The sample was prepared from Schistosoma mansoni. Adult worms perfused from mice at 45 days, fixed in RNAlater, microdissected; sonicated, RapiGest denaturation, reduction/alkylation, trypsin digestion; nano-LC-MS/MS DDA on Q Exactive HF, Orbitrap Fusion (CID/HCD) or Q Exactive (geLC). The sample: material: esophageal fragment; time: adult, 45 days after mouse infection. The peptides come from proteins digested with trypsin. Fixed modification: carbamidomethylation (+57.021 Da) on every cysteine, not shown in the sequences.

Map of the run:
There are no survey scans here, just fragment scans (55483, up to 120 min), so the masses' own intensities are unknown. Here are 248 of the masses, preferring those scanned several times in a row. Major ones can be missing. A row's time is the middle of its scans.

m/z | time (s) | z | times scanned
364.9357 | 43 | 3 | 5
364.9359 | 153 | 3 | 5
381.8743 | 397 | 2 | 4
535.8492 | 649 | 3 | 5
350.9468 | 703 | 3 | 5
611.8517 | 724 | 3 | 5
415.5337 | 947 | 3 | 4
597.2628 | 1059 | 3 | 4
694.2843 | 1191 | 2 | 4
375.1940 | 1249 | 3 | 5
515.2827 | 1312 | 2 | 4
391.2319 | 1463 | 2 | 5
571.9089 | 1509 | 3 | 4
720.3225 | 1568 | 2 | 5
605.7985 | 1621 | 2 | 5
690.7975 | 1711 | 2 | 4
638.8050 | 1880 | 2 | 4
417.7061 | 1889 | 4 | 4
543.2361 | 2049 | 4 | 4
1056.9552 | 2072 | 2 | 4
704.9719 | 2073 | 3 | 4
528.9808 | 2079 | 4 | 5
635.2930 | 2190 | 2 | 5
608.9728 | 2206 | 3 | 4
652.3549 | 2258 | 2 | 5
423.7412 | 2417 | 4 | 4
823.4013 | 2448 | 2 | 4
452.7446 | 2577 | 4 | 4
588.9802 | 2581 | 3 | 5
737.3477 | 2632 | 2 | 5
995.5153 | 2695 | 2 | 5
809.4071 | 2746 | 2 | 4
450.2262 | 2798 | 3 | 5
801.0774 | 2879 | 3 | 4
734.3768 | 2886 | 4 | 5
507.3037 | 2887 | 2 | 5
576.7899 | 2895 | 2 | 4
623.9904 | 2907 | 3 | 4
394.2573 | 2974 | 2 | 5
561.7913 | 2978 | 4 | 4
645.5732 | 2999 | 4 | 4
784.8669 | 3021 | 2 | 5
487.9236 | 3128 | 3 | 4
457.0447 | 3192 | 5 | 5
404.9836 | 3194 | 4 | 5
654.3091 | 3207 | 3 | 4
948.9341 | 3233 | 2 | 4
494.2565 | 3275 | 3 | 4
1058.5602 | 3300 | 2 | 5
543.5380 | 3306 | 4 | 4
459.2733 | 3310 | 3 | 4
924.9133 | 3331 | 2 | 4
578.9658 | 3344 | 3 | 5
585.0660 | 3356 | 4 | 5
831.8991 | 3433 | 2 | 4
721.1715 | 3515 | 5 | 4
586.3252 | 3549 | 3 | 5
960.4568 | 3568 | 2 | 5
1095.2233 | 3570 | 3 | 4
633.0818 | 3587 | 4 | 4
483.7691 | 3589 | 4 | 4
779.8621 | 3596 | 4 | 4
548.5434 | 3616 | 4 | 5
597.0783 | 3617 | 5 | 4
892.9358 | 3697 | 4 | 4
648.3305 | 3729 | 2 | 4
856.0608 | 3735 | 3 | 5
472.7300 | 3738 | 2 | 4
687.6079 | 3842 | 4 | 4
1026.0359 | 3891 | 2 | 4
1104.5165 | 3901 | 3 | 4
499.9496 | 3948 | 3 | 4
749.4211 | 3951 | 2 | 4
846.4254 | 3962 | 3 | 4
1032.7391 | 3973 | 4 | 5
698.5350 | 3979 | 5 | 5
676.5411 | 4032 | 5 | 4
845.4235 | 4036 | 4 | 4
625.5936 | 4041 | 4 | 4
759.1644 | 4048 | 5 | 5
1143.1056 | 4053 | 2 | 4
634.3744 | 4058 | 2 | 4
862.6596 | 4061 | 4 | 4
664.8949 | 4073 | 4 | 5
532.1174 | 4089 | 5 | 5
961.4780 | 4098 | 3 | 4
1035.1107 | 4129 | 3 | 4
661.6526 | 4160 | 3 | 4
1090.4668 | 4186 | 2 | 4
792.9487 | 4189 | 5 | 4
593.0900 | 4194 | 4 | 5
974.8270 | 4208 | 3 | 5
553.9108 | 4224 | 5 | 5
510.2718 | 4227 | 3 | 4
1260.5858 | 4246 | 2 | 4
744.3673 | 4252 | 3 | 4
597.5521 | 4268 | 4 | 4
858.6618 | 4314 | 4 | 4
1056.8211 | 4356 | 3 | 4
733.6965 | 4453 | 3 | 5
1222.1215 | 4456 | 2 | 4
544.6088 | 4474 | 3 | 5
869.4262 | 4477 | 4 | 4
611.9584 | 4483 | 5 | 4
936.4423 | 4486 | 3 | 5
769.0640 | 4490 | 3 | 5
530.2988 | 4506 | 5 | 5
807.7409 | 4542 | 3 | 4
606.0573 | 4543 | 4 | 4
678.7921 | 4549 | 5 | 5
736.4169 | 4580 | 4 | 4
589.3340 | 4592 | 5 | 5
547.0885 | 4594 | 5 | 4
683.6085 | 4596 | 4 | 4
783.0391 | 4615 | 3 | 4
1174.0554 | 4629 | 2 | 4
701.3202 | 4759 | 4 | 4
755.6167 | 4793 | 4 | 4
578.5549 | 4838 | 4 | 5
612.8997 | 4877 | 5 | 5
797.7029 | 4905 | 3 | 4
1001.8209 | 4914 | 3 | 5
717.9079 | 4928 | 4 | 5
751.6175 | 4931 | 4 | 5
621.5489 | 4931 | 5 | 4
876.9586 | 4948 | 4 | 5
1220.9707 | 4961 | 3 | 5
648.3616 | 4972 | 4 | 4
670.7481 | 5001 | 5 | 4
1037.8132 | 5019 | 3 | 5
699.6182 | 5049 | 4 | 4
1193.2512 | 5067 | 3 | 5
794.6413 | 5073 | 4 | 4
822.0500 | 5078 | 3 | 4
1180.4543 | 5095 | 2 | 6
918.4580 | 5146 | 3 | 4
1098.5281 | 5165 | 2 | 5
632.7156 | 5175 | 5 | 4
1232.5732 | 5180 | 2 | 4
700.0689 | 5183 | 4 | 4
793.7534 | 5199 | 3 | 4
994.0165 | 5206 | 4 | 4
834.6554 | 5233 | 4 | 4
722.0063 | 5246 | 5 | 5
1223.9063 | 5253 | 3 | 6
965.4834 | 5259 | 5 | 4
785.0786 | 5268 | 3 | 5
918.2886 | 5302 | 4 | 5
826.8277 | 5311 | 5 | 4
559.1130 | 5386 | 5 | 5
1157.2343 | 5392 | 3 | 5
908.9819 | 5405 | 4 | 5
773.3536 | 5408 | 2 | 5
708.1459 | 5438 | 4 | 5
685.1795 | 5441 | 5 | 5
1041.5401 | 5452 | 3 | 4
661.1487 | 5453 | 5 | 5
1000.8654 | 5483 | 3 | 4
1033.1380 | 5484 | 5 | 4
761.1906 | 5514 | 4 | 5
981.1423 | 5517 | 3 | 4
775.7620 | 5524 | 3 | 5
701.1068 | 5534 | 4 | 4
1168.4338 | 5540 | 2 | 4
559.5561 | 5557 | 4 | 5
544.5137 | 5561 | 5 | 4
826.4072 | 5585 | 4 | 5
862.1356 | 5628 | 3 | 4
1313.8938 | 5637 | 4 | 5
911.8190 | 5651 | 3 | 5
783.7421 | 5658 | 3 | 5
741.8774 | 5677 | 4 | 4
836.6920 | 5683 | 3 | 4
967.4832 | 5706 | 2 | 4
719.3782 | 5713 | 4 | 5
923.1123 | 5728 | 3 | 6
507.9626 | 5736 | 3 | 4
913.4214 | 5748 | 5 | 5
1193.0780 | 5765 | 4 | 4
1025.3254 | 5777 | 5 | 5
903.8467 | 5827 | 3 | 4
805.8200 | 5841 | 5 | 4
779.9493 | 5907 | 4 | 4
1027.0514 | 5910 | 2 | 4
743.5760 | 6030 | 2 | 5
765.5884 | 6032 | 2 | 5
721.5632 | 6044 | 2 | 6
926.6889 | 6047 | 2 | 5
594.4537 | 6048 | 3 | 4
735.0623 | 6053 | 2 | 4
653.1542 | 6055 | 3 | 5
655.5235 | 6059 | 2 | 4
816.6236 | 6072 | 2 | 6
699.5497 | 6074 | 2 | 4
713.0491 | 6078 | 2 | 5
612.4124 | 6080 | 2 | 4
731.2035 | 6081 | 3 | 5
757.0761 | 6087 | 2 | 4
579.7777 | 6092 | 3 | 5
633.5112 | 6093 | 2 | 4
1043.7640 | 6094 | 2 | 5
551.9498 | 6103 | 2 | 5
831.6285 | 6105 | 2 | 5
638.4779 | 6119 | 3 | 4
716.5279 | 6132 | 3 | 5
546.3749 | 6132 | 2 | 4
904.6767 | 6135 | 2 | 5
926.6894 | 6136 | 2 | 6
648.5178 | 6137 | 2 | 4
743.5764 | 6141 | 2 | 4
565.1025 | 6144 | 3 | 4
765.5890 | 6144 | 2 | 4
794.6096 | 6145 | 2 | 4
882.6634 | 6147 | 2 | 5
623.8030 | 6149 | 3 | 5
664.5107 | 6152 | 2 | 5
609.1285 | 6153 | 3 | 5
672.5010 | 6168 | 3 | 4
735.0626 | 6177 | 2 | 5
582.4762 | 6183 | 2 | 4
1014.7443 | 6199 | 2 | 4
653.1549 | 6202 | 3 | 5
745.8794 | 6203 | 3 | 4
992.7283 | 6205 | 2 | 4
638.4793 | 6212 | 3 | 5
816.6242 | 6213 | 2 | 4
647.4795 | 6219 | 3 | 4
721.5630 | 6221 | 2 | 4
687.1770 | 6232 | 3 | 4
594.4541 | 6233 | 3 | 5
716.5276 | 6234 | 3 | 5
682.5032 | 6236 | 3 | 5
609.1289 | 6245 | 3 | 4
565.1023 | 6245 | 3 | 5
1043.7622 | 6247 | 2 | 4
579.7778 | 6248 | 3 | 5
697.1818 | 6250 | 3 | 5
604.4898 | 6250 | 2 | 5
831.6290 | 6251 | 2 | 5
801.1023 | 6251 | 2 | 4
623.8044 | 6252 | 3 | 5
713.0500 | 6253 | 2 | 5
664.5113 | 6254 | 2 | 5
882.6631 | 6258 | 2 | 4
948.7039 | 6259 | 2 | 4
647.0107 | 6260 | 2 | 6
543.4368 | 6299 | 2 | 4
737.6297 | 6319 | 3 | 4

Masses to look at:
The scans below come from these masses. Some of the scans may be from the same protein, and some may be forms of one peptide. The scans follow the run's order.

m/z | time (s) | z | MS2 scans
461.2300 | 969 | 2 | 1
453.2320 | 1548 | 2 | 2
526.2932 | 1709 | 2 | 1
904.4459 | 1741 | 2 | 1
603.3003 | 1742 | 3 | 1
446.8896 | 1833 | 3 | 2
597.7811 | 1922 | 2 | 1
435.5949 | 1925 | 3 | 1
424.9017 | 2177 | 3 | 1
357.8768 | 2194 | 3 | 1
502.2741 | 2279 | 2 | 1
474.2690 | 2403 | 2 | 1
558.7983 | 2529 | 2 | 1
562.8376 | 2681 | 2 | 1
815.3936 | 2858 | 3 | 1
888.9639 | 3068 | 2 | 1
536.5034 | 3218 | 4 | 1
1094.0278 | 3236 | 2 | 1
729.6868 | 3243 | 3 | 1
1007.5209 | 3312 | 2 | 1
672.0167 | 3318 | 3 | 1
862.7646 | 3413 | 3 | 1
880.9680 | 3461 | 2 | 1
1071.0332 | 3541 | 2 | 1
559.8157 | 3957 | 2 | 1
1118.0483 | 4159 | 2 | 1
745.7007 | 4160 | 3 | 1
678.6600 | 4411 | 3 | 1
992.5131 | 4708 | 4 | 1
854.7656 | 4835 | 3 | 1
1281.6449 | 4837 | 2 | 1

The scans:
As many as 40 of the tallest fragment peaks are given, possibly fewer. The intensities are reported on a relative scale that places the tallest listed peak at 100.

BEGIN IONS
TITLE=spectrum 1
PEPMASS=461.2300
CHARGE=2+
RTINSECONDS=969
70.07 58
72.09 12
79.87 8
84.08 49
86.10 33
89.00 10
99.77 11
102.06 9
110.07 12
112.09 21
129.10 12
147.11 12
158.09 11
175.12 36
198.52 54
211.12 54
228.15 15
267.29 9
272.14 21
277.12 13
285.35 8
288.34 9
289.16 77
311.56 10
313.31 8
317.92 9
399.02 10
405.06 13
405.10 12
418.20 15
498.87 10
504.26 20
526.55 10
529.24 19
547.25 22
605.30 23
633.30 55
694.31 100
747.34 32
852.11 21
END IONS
Possible sequences:
- ARFEENR | high, 99%
Protein: NADH dehydrogenase [ubiquinone] 1 beta subcomplex subunit 9 (G4VNA0)
Explained peaks: 102.06 -> imm(E), 112.09 -> imm(R-NH3), 158.09 -> y1-NH3, 175.12 -> y1, 211.12 -> b2-NH3, 228.15 -> b2, 272.14 -> y2-NH3, 277.12 -> int FE, 289.16 -> y2, 418.20 -> y3, 504.26 -> b4, 529.24 -> y4-H2O, 547.25 -> y4, 605.30 -> a5, 633.30 -> b5, 694.31 -> y5, 747.34 -> b6

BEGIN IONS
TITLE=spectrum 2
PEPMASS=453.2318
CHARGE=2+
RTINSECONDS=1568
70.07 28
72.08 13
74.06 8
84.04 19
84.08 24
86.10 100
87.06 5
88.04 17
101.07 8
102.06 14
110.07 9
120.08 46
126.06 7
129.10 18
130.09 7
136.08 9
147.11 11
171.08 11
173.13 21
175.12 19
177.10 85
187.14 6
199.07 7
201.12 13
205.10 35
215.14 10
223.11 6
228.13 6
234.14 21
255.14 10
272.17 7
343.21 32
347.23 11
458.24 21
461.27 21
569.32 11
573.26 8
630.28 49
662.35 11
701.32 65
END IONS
Possible sequences:
- ESDLNLSK | fairly high, 90%
Protein: Transmembrane protein (A0A3Q0KSY7)
Explained peaks: 84.04 -> imm(E-H2O), 84.08 -> imm(K-NH3), 86.10 -> imm(L/I), 87.06 -> imm(N), 88.04 -> imm(D), 102.06 -> a1, 129.10 -> y1-H2O, 130.09 -> y1-NH3, 147.11 -> y1, 199.07 -> b2-H2O, 234.14 -> y2, 347.23 -> y3, 461.27 -> y4

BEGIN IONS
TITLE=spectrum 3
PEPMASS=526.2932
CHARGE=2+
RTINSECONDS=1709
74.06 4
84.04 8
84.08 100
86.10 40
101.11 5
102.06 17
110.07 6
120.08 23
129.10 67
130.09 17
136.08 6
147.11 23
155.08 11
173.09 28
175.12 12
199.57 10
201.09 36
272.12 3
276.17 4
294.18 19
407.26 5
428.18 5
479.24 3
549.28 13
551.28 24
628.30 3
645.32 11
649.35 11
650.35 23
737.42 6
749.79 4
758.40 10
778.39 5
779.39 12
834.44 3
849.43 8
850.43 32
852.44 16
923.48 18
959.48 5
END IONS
Possible sequences:
- KADSGSVLFK | high, 99%
Protein: FERM domain-containing protein (A0A5K4F9X8)
Explained peaks: 84.08 -> imm(K-NH3), 86.10 -> imm(L/I), 101.11 -> a1, 120.08 -> imm(F), 129.10 -> y1-H2O, 130.09 -> y1-NH3, 147.11 -> y1, 276.17 -> y2-H2O, 294.18 -> y2, 407.26 -> y3, 628.30 -> b7-NH3, 645.32 -> b7, 737.42 -> y7, 758.40 -> b8, 834.44 -> y8-H2O, 852.44 -> y8, 923.48 -> y9

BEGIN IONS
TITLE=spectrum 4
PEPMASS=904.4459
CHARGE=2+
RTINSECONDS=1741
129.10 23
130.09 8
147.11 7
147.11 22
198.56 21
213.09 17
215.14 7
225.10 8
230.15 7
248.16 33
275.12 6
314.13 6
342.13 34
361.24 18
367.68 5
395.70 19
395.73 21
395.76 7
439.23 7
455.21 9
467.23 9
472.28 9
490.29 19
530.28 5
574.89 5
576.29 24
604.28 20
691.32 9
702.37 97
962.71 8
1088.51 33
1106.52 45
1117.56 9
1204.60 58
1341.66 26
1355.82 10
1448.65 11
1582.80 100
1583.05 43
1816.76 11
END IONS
Possible sequences:
- TLDHHSSLSQPDELTK | high, 99%
Protein: FERM domain-containing protein (A0A5K4F9X8)
Explained peaks: 129.10 -> y1-H2O, 130.09 -> y1-NH3, 147.11 -> y1, 213.09 -> int PD, 215.14 -> b2, 225.10 -> int HS, 230.15 -> y2-H2O, 248.16 -> y2, 275.12 -> int HH, 342.13 -> int PDE, 361.24 -> y3, 439.23 -> a4, 455.21 -> int PDEL, 467.23 -> b4, 472.28 -> y4-H2O, 490.29 -> y4, 576.29 -> a5, 604.28 -> b5, 691.32 -> b6, 702.37 -> y6, 1088.51 -> b10-H2O, 1106.52 -> b10, 1117.56 -> y10, 1204.60 -> y11, 1341.66 -> y12

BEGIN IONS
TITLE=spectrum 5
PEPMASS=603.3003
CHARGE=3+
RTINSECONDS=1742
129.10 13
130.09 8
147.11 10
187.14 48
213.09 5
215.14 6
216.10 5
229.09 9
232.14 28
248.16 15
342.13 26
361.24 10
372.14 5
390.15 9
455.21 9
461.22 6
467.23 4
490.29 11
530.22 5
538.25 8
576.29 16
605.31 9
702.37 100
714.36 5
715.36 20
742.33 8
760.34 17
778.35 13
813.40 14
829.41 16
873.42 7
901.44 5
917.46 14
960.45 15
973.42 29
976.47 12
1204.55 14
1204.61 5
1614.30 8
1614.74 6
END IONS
Same neutral mass as scan 4, in a different charge state and at about the same time. The peaks in common include scan 4's b2, b4, y1, y2, y3, y4, y6 and y11.
Possible sequences:
- TLDHHSSLSQPDELTK | high, 99%
Protein: FERM domain-containing protein (A0A5K4F9X8)
Explained peaks: 129.10 -> y1-H2O, 130.09 -> y1-NH3, 147.11 -> y1, 187.14 -> a2, 213.09 -> int PD, 215.14 -> b2, 216.10 -> int SQ, 248.16 -> y2, 342.13 -> int PDE, 361.24 -> y3, 390.15 -> int DHH, 455.21 -> int PDEL, 467.23 -> b4, 490.29 -> y4, 605.31 -> y5, 702.37 -> y6, 760.34 -> b7-H2O, 778.35 -> b7, 813.40 -> y7-NH3, 873.42 -> b8-H2O, 917.46 -> y8, 960.45 -> b9-H2O, 1204.61 -> y11

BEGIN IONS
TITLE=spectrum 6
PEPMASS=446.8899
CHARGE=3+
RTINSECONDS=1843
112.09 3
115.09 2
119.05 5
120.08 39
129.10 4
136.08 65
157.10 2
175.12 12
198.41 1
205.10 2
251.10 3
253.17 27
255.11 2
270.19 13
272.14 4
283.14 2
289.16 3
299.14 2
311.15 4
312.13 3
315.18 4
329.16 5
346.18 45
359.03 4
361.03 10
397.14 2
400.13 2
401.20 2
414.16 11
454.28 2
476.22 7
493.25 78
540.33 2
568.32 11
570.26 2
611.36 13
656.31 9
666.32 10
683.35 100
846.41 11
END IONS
Possible sequences:
- LRPSNDYFGNR | high, 99%
Protein: FERM domain-containing protein (A0A5K4F9X8)
Explained peaks: 112.09 -> imm(R-NH3), 120.08 -> imm(F), 136.08 -> imm(Y), 175.12 -> y1, 205.10 -> int FG, 253.17 -> b2-NH3, 270.19 -> b2, 272.14 -> y2-NH3, 289.16 -> y2, 299.14 -> int PSN, 329.16 -> y3-NH3, 346.18 -> y3, 414.16 -> int PSND, 454.28 -> b4, 476.22 -> y4-NH3, 493.25 -> y4, 540.33 -> a5, 568.32 -> b5, 656.31 -> y5, 666.32 -> b6-NH3, 683.35 -> b6, 846.41 -> b7

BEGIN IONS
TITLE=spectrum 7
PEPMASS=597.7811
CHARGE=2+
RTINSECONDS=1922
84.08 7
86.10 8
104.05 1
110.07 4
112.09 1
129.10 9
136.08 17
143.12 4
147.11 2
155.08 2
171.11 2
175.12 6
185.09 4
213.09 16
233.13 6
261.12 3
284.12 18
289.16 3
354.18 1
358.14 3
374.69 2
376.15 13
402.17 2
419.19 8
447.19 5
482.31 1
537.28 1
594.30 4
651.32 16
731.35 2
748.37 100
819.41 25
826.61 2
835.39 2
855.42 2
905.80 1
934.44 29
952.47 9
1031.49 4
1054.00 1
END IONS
Possible sequences:
- YPDAPGGAAYGR | high, 99%
Protein: NADH dehydrogenase [ubiquinone] 1 beta subcomplex subunit 9 (G4VNA0)
Explained peaks: 112.09 -> imm(R-NH3), 136.08 -> imm(Y), 155.08 -> int PG, 175.12 -> y1, 185.09 -> int PD-CO, 213.09 -> int PD, 233.13 -> a2, 261.12 -> b2, 284.12 -> int PDA, 354.18 -> int PGGAA, 358.14 -> b3-H2O, 374.69 -> y8++, 376.15 -> b3, 419.19 -> a4, 447.19 -> b4, 537.28 -> y5, 594.30 -> y6, 651.32 -> y7, 731.35 -> y8-NH3, 748.37 -> y8, 819.41 -> y9, 934.44 -> y10, 1031.49 -> y11

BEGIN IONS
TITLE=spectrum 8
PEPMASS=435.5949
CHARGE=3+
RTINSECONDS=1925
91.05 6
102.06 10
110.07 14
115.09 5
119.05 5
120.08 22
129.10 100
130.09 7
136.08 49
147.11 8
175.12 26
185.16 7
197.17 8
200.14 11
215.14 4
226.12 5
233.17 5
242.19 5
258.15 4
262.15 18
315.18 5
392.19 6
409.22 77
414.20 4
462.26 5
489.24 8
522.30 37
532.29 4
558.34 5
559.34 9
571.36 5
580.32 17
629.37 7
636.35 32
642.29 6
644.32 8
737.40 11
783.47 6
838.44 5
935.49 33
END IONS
Possible sequences:
- KIKPTTNIFSR | high, 99%
Protein: FERM domain-containing protein (A0A5K4F9X8)
Explained peaks: 120.08 -> imm(F), 175.12 -> y1, 242.19 -> b2, 262.15 -> y2, 392.19 -> y3-NH3, 409.22 -> y3, 414.20 -> int PTTN, 522.30 -> y4, 636.35 -> y5, 737.40 -> y6, 783.47 -> b7, 838.44 -> y7, 935.49 -> y8

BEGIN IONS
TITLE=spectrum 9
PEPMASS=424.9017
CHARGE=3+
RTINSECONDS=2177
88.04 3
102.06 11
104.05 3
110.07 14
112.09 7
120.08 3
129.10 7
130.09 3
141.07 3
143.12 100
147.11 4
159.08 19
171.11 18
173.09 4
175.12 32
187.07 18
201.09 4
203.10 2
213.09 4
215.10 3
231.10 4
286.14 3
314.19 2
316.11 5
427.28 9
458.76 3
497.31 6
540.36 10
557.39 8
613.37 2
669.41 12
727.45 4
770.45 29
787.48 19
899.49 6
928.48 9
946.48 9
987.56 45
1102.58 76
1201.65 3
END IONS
Possible sequences:
- AVDAETELLRR | high, 99%
Protein: FERM domain-containing protein (A0A5K4F9X8)
Explained peaks: 88.04 -> imm(D), 102.06 -> imm(E), 112.09 -> imm(R-NH3), 143.12 -> a2, 159.08 -> int DA-CO, 171.11 -> b2, 173.09 -> int AE-CO, 175.12 -> y1, 187.07 -> int DA, 201.09 -> int AE, 203.10 -> int ET-CO, 213.09 -> int ET-H2O, 215.10 -> int VD, 231.10 -> int ET, 286.14 -> b3, 314.19 -> y2-NH3, 316.11 -> int DAE, 427.28 -> y3-NH3, 458.76 -> y7++, 540.36 -> y4-NH3, 557.39 -> y4, 669.41 -> y5-NH3, 770.45 -> y6-NH3, 787.48 -> y6, 899.49 -> y7-NH3, 987.56 -> y8, 1102.58 -> y9, 1201.65 -> y10

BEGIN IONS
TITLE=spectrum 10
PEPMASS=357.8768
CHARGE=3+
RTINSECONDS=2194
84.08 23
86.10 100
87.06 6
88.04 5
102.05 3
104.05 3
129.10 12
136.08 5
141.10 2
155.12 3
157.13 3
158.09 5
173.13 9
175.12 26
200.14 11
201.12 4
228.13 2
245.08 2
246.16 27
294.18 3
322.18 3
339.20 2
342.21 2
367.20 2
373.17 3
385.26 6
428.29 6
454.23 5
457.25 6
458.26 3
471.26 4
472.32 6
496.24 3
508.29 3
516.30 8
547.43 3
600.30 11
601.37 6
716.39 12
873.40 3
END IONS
Possible sequences:
- NIKDEILAR | high, 99%
Protein: NADH dehydrogenase [ubiquinone] 1 beta subcomplex subunit 9 (G4VNA0)
Explained peaks: 84.08 -> imm(K-NH3), 86.10 -> imm(L/I), 87.06 -> a1, 88.04 -> imm(D), 102.05 -> imm(E), 158.09 -> y1-NH3, 175.12 -> y1, 200.14 -> a2, 228.13 -> b2, 245.08 -> int DE, 246.16 -> y2, 339.20 -> b3-NH3, 342.21 -> y3-NH3, 373.17 -> int KDE, 454.23 -> b4-NH3, 471.26 -> b4, 472.32 -> y4, 600.30 -> b5, 601.37 -> y5, 716.39 -> y6

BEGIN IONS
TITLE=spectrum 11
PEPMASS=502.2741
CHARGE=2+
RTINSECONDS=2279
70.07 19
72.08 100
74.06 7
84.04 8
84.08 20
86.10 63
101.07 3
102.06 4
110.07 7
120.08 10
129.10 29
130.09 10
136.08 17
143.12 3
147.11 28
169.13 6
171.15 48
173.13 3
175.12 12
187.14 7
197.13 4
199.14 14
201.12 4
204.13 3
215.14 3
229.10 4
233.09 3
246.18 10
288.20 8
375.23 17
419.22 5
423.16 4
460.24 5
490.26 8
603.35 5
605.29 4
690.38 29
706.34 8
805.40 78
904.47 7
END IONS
Possible sequences:
- VVDSLDSIR | high, 99%
Protein: Transmembrane protein (A0A3Q0KSY7)
Explained peaks: 72.08 -> imm(V), 86.10 -> imm(L/I), 171.15 -> a2, 173.13 -> int SL-CO, 175.12 -> y1, 199.14 -> b2, 201.12 -> int SL, 288.20 -> y2, 375.23 -> y3, 490.26 -> y4, 603.35 -> y5, 690.38 -> y6, 805.40 -> y7, 904.47 -> y8

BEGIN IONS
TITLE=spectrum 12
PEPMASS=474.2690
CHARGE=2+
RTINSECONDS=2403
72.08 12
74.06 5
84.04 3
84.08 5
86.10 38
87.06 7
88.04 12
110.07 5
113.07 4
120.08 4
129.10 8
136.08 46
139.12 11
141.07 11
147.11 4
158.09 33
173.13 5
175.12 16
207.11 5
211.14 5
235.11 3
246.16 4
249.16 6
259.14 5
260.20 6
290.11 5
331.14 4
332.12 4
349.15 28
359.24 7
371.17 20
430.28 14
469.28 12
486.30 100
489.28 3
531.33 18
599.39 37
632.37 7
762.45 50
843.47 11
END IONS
Possible sequences:
- NAYIPLTR | high, 99%
Protein: Transmembrane protein (A0A3Q0KSY7)
Explained peaks: 74.06 -> imm(T), 86.10 -> imm(L/I), 87.06 -> a1, 136.08 -> imm(Y), 158.09 -> a2, 175.12 -> y1, 207.11 -> int AY-CO, 211.14 -> int IP, 235.11 -> int AY, 259.14 -> y2-NH3, 331.14 -> b3-H2O, 332.12 -> b3-NH3, 349.15 -> b3, 469.28 -> y4-NH3, 486.30 -> y4, 599.39 -> y5, 762.45 -> y6

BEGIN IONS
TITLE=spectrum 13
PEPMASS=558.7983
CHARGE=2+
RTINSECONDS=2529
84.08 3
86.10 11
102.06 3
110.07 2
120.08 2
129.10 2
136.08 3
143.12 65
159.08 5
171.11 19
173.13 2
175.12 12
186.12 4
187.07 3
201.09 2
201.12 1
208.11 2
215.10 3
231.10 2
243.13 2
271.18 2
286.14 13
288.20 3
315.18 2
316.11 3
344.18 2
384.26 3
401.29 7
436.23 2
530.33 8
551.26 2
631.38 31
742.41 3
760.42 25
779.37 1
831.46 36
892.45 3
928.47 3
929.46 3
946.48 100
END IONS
Relative to scan 9, the neutral mass is about 156.10 Da lighter. The peaks in common include scan 9's b2, b3 and y1. Shifted by that mass: that scan's y4 to 401.29 (y3 here), y6 to 631.38 (y5 here), y8 to 831.46 (y7 here), y9 to 946.48 (y8 here).
Possible sequences:
- AVDAETELLR | high, 99%
Protein: FERM domain-containing protein (A0A5K4F9X8)
Explained peaks: 86.10 -> imm(L/I), 102.06 -> imm(E), 143.12 -> a2, 159.08 -> int DA-CO, 171.11 -> b2, 175.12 -> y1, 187.07 -> int DA, 201.09 -> int AE, 215.10 -> int VD, 231.10 -> int ET, 243.13 -> int EL, 271.18 -> y2-NH3, 286.14 -> b3, 288.20 -> y2, 316.11 -> int DAE, 344.18 -> int TEL, 384.26 -> y3-NH3, 401.29 -> y3, 530.33 -> y4, 631.38 -> y5, 742.41 -> y6-H2O, 760.42 -> y6, 831.46 -> y7, 928.47 -> y8-H2O, 929.46 -> y8-NH3, 946.48 -> y8

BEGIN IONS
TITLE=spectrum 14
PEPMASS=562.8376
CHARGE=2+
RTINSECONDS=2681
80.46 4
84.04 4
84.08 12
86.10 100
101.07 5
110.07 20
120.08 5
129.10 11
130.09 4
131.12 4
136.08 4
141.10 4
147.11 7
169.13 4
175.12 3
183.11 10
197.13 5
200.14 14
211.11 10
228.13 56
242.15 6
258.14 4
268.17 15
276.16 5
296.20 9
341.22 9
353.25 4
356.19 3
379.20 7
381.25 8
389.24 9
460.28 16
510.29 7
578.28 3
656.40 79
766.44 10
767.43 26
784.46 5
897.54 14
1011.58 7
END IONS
Possible sequences:
- INIQPVALEK | high, 99%
Protein: FERM domain-containing protein (A0A5K4F9X8)
Explained peaks: 84.04 -> imm(E-H2O), 84.08 -> imm(K-NH3), 86.10 -> imm(L/I), 101.07 -> imm(Q), 129.10 -> y1-H2O, 130.09 -> y1-NH3, 147.11 -> y1, 169.13 -> int PV-CO, 197.13 -> int PV, 200.14 -> a2, 211.11 -> b2-NH3, 228.13 -> b2, 242.15 -> int IQ, 258.14 -> y2-H2O, 268.17 -> int PVA, 276.16 -> y2, 341.22 -> b3, 356.19 -> int NIQ, 381.25 -> int PVAL, 389.24 -> y3, 460.28 -> y4, 510.29 -> int PVALE, 656.40 -> y6, 766.44 -> y7-H2O, 767.43 -> y7-NH3, 784.46 -> y7, 897.54 -> y8, 1011.58 -> y9

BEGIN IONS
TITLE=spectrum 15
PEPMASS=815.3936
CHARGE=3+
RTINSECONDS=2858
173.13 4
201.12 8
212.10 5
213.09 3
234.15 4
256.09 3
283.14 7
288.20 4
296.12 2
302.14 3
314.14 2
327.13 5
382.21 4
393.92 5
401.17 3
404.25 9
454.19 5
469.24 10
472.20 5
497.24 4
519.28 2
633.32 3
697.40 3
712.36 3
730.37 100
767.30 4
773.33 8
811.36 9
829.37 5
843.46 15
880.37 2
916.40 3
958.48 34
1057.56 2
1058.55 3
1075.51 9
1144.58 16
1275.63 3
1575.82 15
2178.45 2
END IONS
Possible sequences:
- GSESSPNAVSPDTASVDIPNDGLSK | fairly high, 90%
Protein: Transmembrane protein (A0A3Q0KSY7)
Explained peaks: 201.12 -> int LS, 212.10 -> int PN, 213.09 -> int PD, 234.15 -> y2, 256.09 -> b3-H2O, 283.14 -> int PNA, 296.12 -> int PDT-H2O, 302.14 -> int SVD, 314.14 -> int PDT, 327.13 -> int PND, 382.21 -> int PNAV, 401.17 -> int ESSP, 404.25 -> y4, 469.24 -> int PNAVS, 472.20 -> int PDTAS, 497.24 -> int PNDGL, 519.28 -> y5, 633.32 -> y6, 712.36 -> y7-H2O, 730.37 -> y7, 811.36 -> b9-H2O, 829.37 -> b9, 843.46 -> y8, 916.40 -> b10, 958.48 -> y9, 1144.58 -> y11

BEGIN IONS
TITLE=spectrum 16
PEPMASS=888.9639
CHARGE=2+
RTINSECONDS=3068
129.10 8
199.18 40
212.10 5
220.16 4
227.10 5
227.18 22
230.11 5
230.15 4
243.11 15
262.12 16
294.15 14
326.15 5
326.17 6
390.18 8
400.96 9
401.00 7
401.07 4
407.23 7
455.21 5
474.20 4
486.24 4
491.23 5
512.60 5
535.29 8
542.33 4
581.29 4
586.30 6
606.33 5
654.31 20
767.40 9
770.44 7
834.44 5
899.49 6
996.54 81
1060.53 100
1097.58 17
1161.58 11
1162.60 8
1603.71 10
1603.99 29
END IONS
Possible sequences:
- IIFNQTPEVEAQIM(ox)K | high, 99%
Protein: FERM domain-containing protein (A0A5K4F9X8)
Explained peaks: 129.10 -> y1-H2O, 199.18 -> a2, 212.10 -> int QT-H2O, 227.10 -> int PE, 227.18 -> b2, 230.11 -> int QT, 230.15 -> y2-CH4SO, 243.11 -> int NQ, 262.12 -> int FN, 294.15 -> y2, 326.17 -> int PEV, 390.18 -> int FNQ, 407.23 -> y3, 455.21 -> int PEVE, 491.23 -> int FNQT, 535.29 -> y4, 542.33 -> y5-CH4SO, 581.29 -> y10++, 606.33 -> y5, 654.31 -> int PEVEAQ, 770.44 -> y7-CH4SO, 834.44 -> y7, 996.54 -> y9-CH4SO, 1060.53 -> y9, 1097.58 -> y10-CH4SO, 1161.58 -> y10

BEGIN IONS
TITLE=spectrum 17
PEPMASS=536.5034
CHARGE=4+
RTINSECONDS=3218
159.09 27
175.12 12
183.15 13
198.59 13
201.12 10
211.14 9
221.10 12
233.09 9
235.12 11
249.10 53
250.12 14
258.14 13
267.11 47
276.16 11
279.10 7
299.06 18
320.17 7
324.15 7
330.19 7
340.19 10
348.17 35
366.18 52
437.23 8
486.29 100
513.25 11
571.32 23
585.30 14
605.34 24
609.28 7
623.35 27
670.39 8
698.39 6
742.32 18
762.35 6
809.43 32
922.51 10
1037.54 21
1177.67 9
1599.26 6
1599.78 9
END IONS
Possible sequences:
- EHVFNDSNYDLWHPLEK | high, 99%
Protein: NADH dehydrogenase [ubiquinone] 1 beta subcomplex subunit 9 (G4VNA0)
Explained peaks: 159.09 -> imm(W), 183.15 -> int PL-CO, 211.14 -> int PL, 235.12 -> int HP, 249.10 -> b2-H2O, 258.14 -> y2-H2O, 267.11 -> b2, 276.16 -> y2, 279.10 -> int YD, 324.15 -> int WH, 340.19 -> int PLE, 348.17 -> b3-H2O, 366.18 -> b3, 437.23 -> int LWH, 486.29 -> y4, 513.25 -> b4, 605.34 -> y5-H2O, 609.28 -> b5-H2O, 623.35 -> y5, 742.32 -> b6, 809.43 -> y6, 922.51 -> y7, 1037.54 -> y8

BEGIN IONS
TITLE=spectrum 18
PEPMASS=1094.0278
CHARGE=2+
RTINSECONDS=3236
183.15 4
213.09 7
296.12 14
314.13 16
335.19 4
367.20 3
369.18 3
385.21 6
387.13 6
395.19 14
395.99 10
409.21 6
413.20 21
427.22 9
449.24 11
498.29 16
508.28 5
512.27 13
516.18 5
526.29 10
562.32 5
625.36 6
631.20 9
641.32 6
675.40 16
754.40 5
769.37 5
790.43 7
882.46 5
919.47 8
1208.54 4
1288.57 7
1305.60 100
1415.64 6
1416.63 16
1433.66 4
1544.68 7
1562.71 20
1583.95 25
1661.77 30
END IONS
Possible sequences:
- IPDTVVEQPCEEDLLNSTK | high, 99%
Protein: FERM domain-containing protein (A0A5K4F9X8)
Explained peaks: 183.15 -> a2, 213.09 -> int PD, 296.12 -> int PDT-H2O, 314.13 -> int PDT, 335.19 -> y3, 387.13 -> int PCE, 409.21 -> b4-H2O, 413.20 -> int PDTV, 427.22 -> b4, 449.24 -> y4, 498.29 -> a5, 508.28 -> b5-H2O, 512.27 -> int PDTVV, 516.18 -> int PCEE, 526.29 -> b5, 562.32 -> y5, 625.36 -> b6, 631.20 -> int PCEED, 641.32 -> int PDTVVE, 675.40 -> y6, 754.40 -> b7, 790.43 -> y7, 882.46 -> b8, 919.47 -> y8, 1208.54 -> y10, 1288.57 -> y11-NH3, 1305.60 -> y11, 1415.64 -> y12-H2O, 1416.63 -> y12-NH3, 1433.66 -> y12, 1544.68 -> y13-H2O, 1562.71 -> y13, 1661.77 -> y14

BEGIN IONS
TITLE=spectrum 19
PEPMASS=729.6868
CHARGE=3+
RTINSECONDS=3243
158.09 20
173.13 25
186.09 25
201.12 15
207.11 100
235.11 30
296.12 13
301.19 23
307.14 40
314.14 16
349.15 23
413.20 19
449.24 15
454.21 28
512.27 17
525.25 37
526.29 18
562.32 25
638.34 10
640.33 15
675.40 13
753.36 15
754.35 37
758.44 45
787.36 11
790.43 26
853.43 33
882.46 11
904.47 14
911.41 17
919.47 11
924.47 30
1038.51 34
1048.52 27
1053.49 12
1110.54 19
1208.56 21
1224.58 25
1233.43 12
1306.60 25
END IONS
Same neutral mass as scan 18, in a different charge state and at about the same time. Shared peaks include that scan's b5, b8, y4, y5, y6, y7, y8 and y10.
Possible sequences:
- IPDTVVEQPCEEDLLNSTK | high, 99%
Protein: FERM domain-containing protein (A0A5K4F9X8)
Explained peaks: 449.24 -> y4, 526.29 -> b5, 562.32 -> y5, 675.40 -> y6, 790.43 -> y7, 882.46 -> b8, 919.47 -> y8, 1048.52 -> y9, 1208.56 -> y10
Likely also present: SFNANAVDIAFCK (2+), giving 235.11 -> b2, 307.14 -> y2, 349.15 -> b3, 454.21 -> y3, 525.25 -> y4, 638.34 -> y5, 753.36 -> y6

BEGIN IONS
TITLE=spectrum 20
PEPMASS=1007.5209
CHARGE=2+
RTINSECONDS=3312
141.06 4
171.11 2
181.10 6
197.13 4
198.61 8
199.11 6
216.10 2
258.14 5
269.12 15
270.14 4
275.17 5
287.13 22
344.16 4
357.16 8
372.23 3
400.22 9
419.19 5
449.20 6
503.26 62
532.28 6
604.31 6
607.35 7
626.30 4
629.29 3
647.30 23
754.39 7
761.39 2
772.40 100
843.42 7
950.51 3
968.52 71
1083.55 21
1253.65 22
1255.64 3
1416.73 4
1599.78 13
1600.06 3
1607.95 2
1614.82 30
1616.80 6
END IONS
Possible sequences:
- ASQLPTYGIDPVPATPMQK | high, 99%
Protein: FERM domain-containing protein (A0A5K4F9X8)
Explained peaks: 141.06 -> b2-H2O, 171.11 -> int GI, 181.10 -> int PT-H2O, 197.13 -> int PV, 199.11 -> int PT, 216.10 -> int SQ, 258.14 -> y2-NH3, 269.12 -> b3-H2O, 270.14 -> int PAT, 275.17 -> y2, 287.13 -> b3, 357.16 -> int PMQ, 372.23 -> a4, 400.22 -> b4, 419.19 -> int PTYG, 449.20 -> int YGID, 503.26 -> y4, 532.28 -> int PTYGI, 604.31 -> y5, 626.30 -> int PATPMQ, 647.30 -> int PTYGID, 754.39 -> y7-H2O, 761.39 -> b7, 772.40 -> y7, 950.51 -> y9-H2O, 968.52 -> y9, 1083.55 -> y10, 1253.65 -> y12, 1416.73 -> y13, 1614.82 -> y15

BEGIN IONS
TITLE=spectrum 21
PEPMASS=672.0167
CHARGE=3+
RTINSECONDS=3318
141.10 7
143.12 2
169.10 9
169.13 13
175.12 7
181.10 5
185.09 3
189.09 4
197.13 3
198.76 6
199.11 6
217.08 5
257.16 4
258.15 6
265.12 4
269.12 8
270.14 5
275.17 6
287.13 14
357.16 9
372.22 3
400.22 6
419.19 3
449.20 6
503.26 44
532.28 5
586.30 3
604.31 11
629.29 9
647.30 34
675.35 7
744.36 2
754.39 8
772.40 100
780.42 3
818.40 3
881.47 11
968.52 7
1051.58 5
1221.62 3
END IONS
Same neutral mass as scan 20, in a different charge state and at about the same time. Shared peaks include scan 20's b3, b4, y2, y4, y5, y7 and y9.
Possible sequences:
- ASQLPTYGIDPVPATPMQK | high, 99%
Protein: FERM domain-containing protein (A0A5K4F9X8)
Explained peaks: 141.10 -> int PA-CO, 169.10 -> int PA, 169.13 -> int PV-CO, 181.10 -> int PT-H2O, 197.13 -> int PV, 199.11 -> int PT, 257.16 -> y2-H2O, 258.15 -> y2-NH3, 265.12 -> int TY, 269.12 -> b3-H2O, 270.14 -> int PAT, 275.17 -> y2, 287.13 -> b3, 357.16 -> int PMQ, 372.22 -> a4, 400.22 -> b4, 419.19 -> int PTYG, 449.20 -> int YGID, 503.26 -> y4, 532.28 -> int PTYGI, 586.30 -> y5-H2O, 604.31 -> y5, 647.30 -> int PTYGID, 675.35 -> y6, 744.36 -> b7-NH3, 754.39 -> y7-H2O, 772.40 -> y7, 818.40 -> b8, 968.52 -> y9

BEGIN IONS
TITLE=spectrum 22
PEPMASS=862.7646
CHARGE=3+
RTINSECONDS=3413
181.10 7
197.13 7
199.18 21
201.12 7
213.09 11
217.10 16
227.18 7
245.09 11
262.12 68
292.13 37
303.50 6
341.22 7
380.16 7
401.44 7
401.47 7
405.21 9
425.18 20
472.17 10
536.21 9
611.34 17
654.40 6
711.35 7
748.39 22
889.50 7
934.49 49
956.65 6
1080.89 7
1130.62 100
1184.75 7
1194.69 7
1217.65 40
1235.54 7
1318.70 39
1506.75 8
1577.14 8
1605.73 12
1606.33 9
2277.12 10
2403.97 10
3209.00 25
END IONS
Possible sequences:
- FNYQLITSN(deam)GETSPVSVHSYTLK | medium, 75%
- FNYQLITSNGETSPVSVHSYTLK as its M+1 isotope | very low, 5%
- FNYQ(deam)LITSNGETSPVSVHSYTLK | very low, 5%
Protein: FERM domain-containing protein (A0A5K4F9X8)
Explained peaks (first sequence): 197.13 -> int PV, 199.18 -> int LI-CO, 227.18 -> int LI, 245.09 -> b2-NH3, 262.12 -> b2, 292.13 -> int YQ, 405.21 -> int YQL, 425.18 -> b3, 536.21 -> b4-NH3, 611.34 -> y5, 748.39 -> y6, 934.49 -> y8, 1130.62 -> y10, 1217.65 -> y11, 1318.70 -> y12

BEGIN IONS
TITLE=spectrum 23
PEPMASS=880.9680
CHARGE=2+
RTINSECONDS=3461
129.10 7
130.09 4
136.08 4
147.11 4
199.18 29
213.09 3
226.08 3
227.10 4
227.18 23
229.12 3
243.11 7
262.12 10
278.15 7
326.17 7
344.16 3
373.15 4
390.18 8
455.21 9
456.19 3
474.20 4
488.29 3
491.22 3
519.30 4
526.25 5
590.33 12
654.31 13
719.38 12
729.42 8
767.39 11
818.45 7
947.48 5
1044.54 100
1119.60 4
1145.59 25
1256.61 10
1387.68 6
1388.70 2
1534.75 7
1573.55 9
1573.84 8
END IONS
Against scan 16, this peptide measures about 15.99 Da lighter. Shared peaks include scan 16's b2. Moved by the same mass: scan 16's y2 to 278.15, y4 to 519.30, y5 to 590.33, y7 to 818.45, y9 to 1044.54.
Possible sequences:
- IIFNQTPEVEAQIMK | high, 99%
Protein: FERM domain-containing protein (A0A5K4F9X8)
Explained peaks: 129.10 -> y1-H2O, 130.09 -> y1-NH3, 147.11 -> y1, 199.18 -> a2, 227.10 -> int PE, 227.18 -> b2, 229.12 -> int EV, 243.11 -> int NQ, 262.12 -> int FN, 278.15 -> y2, 326.17 -> int PEV, 344.16 -> int NQT, 390.18 -> int FNQ, 455.21 -> int PEVE, 488.29 -> b4, 491.22 -> int FNQT, 519.30 -> y4, 526.25 -> int PEVEA, 590.33 -> y5, 654.31 -> int PEVEAQ, 719.38 -> y6, 818.45 -> y7, 947.48 -> y8, 1044.54 -> y9, 1145.59 -> y10, 1256.61 -> y11-NH3, 1387.68 -> y12, 1534.75 -> y13

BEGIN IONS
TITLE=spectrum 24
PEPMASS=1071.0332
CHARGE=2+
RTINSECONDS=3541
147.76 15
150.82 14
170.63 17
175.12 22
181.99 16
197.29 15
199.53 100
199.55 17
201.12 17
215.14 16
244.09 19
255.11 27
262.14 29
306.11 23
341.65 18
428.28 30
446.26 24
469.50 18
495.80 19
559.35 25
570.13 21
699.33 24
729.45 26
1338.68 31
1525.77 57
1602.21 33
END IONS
Possible sequences:
- TENGTLTSTDYTQAVIALDK | fairly high, 90%
Protein: FERM domain-containing protein (A0A5K4F9X8)
Explained peaks: 262.14 -> y2, 446.26 -> y4, 559.35 -> y5, 699.33 -> b7-H2O, 729.45 -> y7, 1525.77 -> y14

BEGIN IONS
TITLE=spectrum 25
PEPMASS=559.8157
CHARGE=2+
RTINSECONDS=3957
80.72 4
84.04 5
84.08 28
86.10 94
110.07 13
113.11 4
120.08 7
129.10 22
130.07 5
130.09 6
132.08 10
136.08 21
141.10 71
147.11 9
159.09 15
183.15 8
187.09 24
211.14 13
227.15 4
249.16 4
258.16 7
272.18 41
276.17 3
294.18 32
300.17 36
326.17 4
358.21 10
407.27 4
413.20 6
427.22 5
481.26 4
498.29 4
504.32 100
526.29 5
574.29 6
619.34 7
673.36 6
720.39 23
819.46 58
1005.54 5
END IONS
Possible sequences:
- LWVTDPLFK | high, 99%
Protein: Transmembrane protein (A0A3Q0KSY7)
Explained peaks: 84.08 -> imm(K-NH3), 86.10 -> imm(L/I), 120.08 -> imm(F), 129.10 -> y1-H2O, 130.09 -> y1-NH3, 147.11 -> y1, 159.09 -> imm(W), 183.15 -> int PL-CO, 211.14 -> int PL, 272.18 -> a2, 276.17 -> y2-H2O, 294.18 -> y2, 300.17 -> b2, 326.17 -> int DPL, 358.21 -> int PLF, 407.27 -> y3, 413.20 -> int VTDP, 427.22 -> int TDPL, 504.32 -> y4, 619.34 -> y5, 720.39 -> y6, 819.46 -> y7, 1005.54 -> y8

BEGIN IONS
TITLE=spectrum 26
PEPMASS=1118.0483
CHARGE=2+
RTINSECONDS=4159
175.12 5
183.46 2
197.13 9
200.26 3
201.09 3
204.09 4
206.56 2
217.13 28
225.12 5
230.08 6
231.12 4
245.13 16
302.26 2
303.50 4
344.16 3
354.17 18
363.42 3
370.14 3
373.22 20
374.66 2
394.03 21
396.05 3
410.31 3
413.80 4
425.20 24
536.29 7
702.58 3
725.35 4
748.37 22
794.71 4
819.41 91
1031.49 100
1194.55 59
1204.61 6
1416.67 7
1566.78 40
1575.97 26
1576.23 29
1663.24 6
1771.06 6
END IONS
Compared with scan 7, the neutral mass is about 1040.53 Da heavier. Recurring here: scan 7's y1, y8, y9 and y11. Moved by the same mass: that scan's b3 to 1416.67 (b12 here).
Possible sequences:
- (pyro)-QIEAPFPFKYPDAPGGAAYGR | fairly high, 90%
Protein: NADH dehydrogenase [ubiquinone] 1 beta subcomplex subunit 9 (G4VNA0)
Explained peaks: 175.12 -> y1, 197.13 -> a2, 201.09 -> int EA, 217.13 -> int PF-CO, 225.12 -> b2, 245.13 -> int PF, 354.17 -> b3, 373.22 -> int PFK, 425.20 -> b4, 536.29 -> int PFKY, 748.37 -> y8, 819.41 -> y9, 1031.49 -> y11, 1194.55 -> y12, 1204.61 -> b10, 1416.67 -> b12, 1566.78 -> y15

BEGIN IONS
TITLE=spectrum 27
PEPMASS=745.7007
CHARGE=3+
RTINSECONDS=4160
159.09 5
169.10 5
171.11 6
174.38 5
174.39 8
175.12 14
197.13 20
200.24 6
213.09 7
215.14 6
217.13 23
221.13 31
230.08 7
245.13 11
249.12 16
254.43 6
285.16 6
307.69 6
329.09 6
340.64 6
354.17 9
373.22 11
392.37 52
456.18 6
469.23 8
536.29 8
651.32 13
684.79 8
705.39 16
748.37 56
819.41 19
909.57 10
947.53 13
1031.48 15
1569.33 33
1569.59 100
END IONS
The same neutral mass as scan 26, at another charge and at about the same time. Recurring here: that scan's b3, y1, y8, y9 and y11.
Possible sequences:
- (pyro)-QIEAPFPFKYPDAPGGAAYGR | fairly high, 90%
Protein: NADH dehydrogenase [ubiquinone] 1 beta subcomplex subunit 9 (G4VNA0)
Explained peaks: 175.12 -> y1, 197.13 -> a2, 354.17 -> b3, 373.22 -> int PFK, 536.29 -> int PFKY, 651.32 -> y7, 748.37 -> y8, 819.41 -> y9, 1031.48 -> y11

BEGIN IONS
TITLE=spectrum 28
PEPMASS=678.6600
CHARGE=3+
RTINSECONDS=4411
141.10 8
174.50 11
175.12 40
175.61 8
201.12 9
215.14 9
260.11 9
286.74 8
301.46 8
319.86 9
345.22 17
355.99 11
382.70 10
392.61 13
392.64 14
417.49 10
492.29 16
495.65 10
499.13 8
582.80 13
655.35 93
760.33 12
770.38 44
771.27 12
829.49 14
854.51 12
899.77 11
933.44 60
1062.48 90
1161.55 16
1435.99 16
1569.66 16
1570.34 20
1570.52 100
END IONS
Possible sequences:
- VCQSIGDLVEYDYFGLR | high, 99%
Protein: FERM domain-containing protein (A0A5K4F9X8)
Explained peaks: 175.12 -> y1, 201.12 -> int SI, 260.11 -> b2, 345.22 -> y3, 492.29 -> y4, 655.35 -> y5, 760.33 -> b7, 770.38 -> y6, 933.44 -> y7, 1062.48 -> y8, 1161.55 -> y9

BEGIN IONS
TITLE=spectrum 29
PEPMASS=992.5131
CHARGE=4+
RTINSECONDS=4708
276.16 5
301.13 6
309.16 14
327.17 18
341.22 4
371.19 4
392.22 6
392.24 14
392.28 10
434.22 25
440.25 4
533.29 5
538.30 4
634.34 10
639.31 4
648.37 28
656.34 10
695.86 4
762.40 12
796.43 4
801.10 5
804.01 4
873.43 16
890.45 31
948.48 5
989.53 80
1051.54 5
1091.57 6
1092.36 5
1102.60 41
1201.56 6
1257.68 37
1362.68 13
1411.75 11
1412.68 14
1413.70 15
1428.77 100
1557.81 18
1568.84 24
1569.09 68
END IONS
Possible sequences:
- KLNNADGDEKDLVIQAAVESWIEPTQIVQQTVSAEK | fairly high, 90%
Protein: FERM domain-containing protein (A0A5K4F9X8)
Explained peaks: 276.16 -> y2, 309.16 -> y6-NH3++, 327.17 -> int PTQ, 341.22 -> int VIQ, 371.19 -> int AAVE, 434.22 -> y4, 440.25 -> int PTQI, 533.29 -> y5, 634.34 -> y6, 639.31 -> b6-NH3, 656.34 -> b6, 762.40 -> y7, 873.43 -> y8-NH3, 890.45 -> y8, 989.53 -> y9, 1102.60 -> y10, 1411.75 -> y13-NH3, 1412.68 -> b13, 1428.77 -> y13, 1557.81 -> y14

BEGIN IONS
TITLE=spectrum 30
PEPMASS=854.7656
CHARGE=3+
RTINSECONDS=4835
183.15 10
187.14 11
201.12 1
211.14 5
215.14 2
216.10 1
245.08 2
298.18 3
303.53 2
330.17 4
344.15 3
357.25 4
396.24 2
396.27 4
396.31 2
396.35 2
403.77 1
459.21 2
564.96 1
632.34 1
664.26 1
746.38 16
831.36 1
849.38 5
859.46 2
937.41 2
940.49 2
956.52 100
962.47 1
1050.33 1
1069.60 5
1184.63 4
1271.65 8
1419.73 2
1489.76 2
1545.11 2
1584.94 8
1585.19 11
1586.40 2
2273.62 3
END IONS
Possible sequences:
- TLDEVSPLMSAFSDIPINTNIER | high, 99%
Protein: FERM domain-containing protein (A0A5K4F9X8)
Explained peaks: 183.15 -> int PL-CO, 187.14 -> a2, 211.14 -> int PL, 215.14 -> b2, 216.10 -> int NT, 245.08 -> int DE, 298.18 -> int SPL, 330.17 -> b3, 344.15 -> int DEV, 459.21 -> b4, 632.34 -> y5, 746.38 -> y6, 859.46 -> y7, 956.52 -> y8, 1069.60 -> y9, 1184.63 -> y10, 1271.65 -> y11, 1489.76 -> y13

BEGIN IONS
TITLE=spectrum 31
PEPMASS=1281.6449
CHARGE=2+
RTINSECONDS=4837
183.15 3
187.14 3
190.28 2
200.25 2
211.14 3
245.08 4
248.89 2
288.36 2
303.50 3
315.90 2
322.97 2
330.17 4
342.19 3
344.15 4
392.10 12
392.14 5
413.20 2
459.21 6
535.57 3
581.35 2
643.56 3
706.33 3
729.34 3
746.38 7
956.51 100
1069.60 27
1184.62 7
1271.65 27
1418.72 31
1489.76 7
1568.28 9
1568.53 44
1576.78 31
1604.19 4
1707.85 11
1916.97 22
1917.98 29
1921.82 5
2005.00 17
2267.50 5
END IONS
Same neutral mass as scan 30, at another charge and at about the same time. Shared peaks include that scan's b3, b4, y6, y8, y9, y10, y11 and y13.
Possible sequences:
- TLDEVSPLMSAFSDIPINTNIER | high, 99%
Protein: FERM domain-containing protein (A0A5K4F9X8)
Explained peaks: 183.15 -> int PL-CO, 187.14 -> a2, 211.14 -> int PL, 245.08 -> int DE, 330.17 -> b3, 342.19 -> int PLM, 344.15 -> int DEV, 413.20 -> int EVSP, 459.21 -> b4, 729.34 -> y6-NH3, 746.38 -> y6, 956.51 -> y8, 1069.60 -> y9, 1184.62 -> y10, 1271.65 -> y11, 1418.72 -> y12, 1489.76 -> y13, 1576.78 -> y14, 1707.85 -> y15, 1917.98 -> y17, 2005.00 -> y18

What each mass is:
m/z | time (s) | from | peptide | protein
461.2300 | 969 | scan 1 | ARFEENR | NADH dehydrogenase [ubiquinone] 1 beta subcomplex subunit 9 (G4VNA0)
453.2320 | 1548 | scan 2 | ESDLNLSK | Transmembrane protein (A0A3Q0KSY7)
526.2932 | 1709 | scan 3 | KADSGSVLFK | FERM domain-containing protein (A0A5K4F9X8)
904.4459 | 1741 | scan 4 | TLDHHSSLSQPDELTK | FERM domain-containing protein (A0A5K4F9X8)
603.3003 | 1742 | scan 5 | TLDHHSSLSQPDELTK | FERM domain-containing protein (A0A5K4F9X8)
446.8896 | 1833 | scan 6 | LRPSNDYFGNR | FERM domain-containing protein (A0A5K4F9X8)
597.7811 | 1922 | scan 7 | YPDAPGGAAYGR | NADH dehydrogenase [ubiquinone] 1 beta subcomplex subunit 9 (G4VNA0)
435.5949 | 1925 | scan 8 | KIKPTTNIFSR | FERM domain-containing protein (A0A5K4F9X8)
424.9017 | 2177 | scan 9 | AVDAETELLRR | FERM domain-containing protein (A0A5K4F9X8)
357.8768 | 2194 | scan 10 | NIKDEILAR | NADH dehydrogenase [ubiquinone] 1 beta subcomplex subunit 9 (G4VNA0)
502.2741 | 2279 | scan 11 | VVDSLDSIR | Transmembrane protein (A0A3Q0KSY7)
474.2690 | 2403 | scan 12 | NAYIPLTR | Transmembrane protein (A0A3Q0KSY7)
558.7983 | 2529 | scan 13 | AVDAETELLR | FERM domain-containing protein (A0A5K4F9X8)
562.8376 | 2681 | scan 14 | INIQPVALEK | FERM domain-containing protein (A0A5K4F9X8)
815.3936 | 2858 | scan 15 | GSESSPNAVSPDTASVDIPNDGLSK | Transmembrane protein (A0A3Q0KSY7)
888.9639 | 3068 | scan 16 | IIFNQTPEVEAQIM(ox)K | FERM domain-containing protein (A0A5K4F9X8)
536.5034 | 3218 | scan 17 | EHVFNDSNYDLWHPLEK | NADH dehydrogenase [ubiquinone] 1 beta subcomplex subunit 9 (G4VNA0)
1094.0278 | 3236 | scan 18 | IPDTVVEQPCEEDLLNSTK | FERM domain-containing protein (A0A5K4F9X8)
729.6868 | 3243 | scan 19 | IPDTVVEQPCEEDLLNSTK | FERM domain-containing protein (A0A5K4F9X8)
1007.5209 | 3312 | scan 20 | ASQLPTYGIDPVPATPMQK | FERM domain-containing protein (A0A5K4F9X8)
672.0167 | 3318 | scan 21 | ASQLPTYGIDPVPATPMQK | FERM domain-containing protein (A0A5K4F9X8)
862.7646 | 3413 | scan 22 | FNYQLITSN(deam)GETSPVSVHSYTLK (uncertain) | FERM domain-containing protein (A0A5K4F9X8)
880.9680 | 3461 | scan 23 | IIFNQTPEVEAQIMK | FERM domain-containing protein (A0A5K4F9X8)
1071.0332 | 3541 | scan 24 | TENGTLTSTDYTQAVIALDK | FERM domain-containing protein (A0A5K4F9X8)
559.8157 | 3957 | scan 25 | LWVTDPLFK | Transmembrane protein (A0A3Q0KSY7)
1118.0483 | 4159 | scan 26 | (pyro)-QIEAPFPFKYPDAPGGAAYGR | NADH dehydrogenase [ubiquinone] 1 beta subcomplex subunit 9 (G4VNA0)
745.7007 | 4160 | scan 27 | (pyro)-QIEAPFPFKYPDAPGGAAYGR | NADH dehydrogenase [ubiquinone] 1 beta subcomplex subunit 9 (G4VNA0)
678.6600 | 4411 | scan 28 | VCQSIGDLVEYDYFGLR | FERM domain-containing protein (A0A5K4F9X8)
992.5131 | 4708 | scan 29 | KLNNADGDEKDLVIQAAVESWIEPTQIVQQTVSAEK | FERM domain-containing protein (A0A5K4F9X8)
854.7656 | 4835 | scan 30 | TLDEVSPLMSAFSDIPINTNIER | FERM domain-containing protein (A0A5K4F9X8)
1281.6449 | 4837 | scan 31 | TLDEVSPLMSAFSDIPINTNIER | FERM domain-containing protein (A0A5K4F9X8)

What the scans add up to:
- Scans 1, 7, 10, 17, 26 and 27: 5 peptides of NADH dehydrogenase [ubiquinone] 1 beta subcomplex subunit 9 (G4VNA0). These scans cover residues 51-66 and 78-115 of its 148 residues.
- Scans 2, 11, 12, 15 and 25: 5 peptides of Transmembrane protein (A0A3Q0KSY7). These scans cover residues 38-46, 58-65, 513-537 and 544-560 of its 564 residues.
- Scans 3, 4, 5, 6, 8, 9, 13, 14, 16, 18, 19, 20, 21, 22, 23, 24, 28, 29, 30 and 31: 15 peptides of FERM domain-containing protein (A0A5K4F9X8). These scans cover residues 60-69, 71-87, 239-253, 263-292, 429-439, 499-509, 515-556, 565-610, 622-657 and 690-712 of its 810 residues.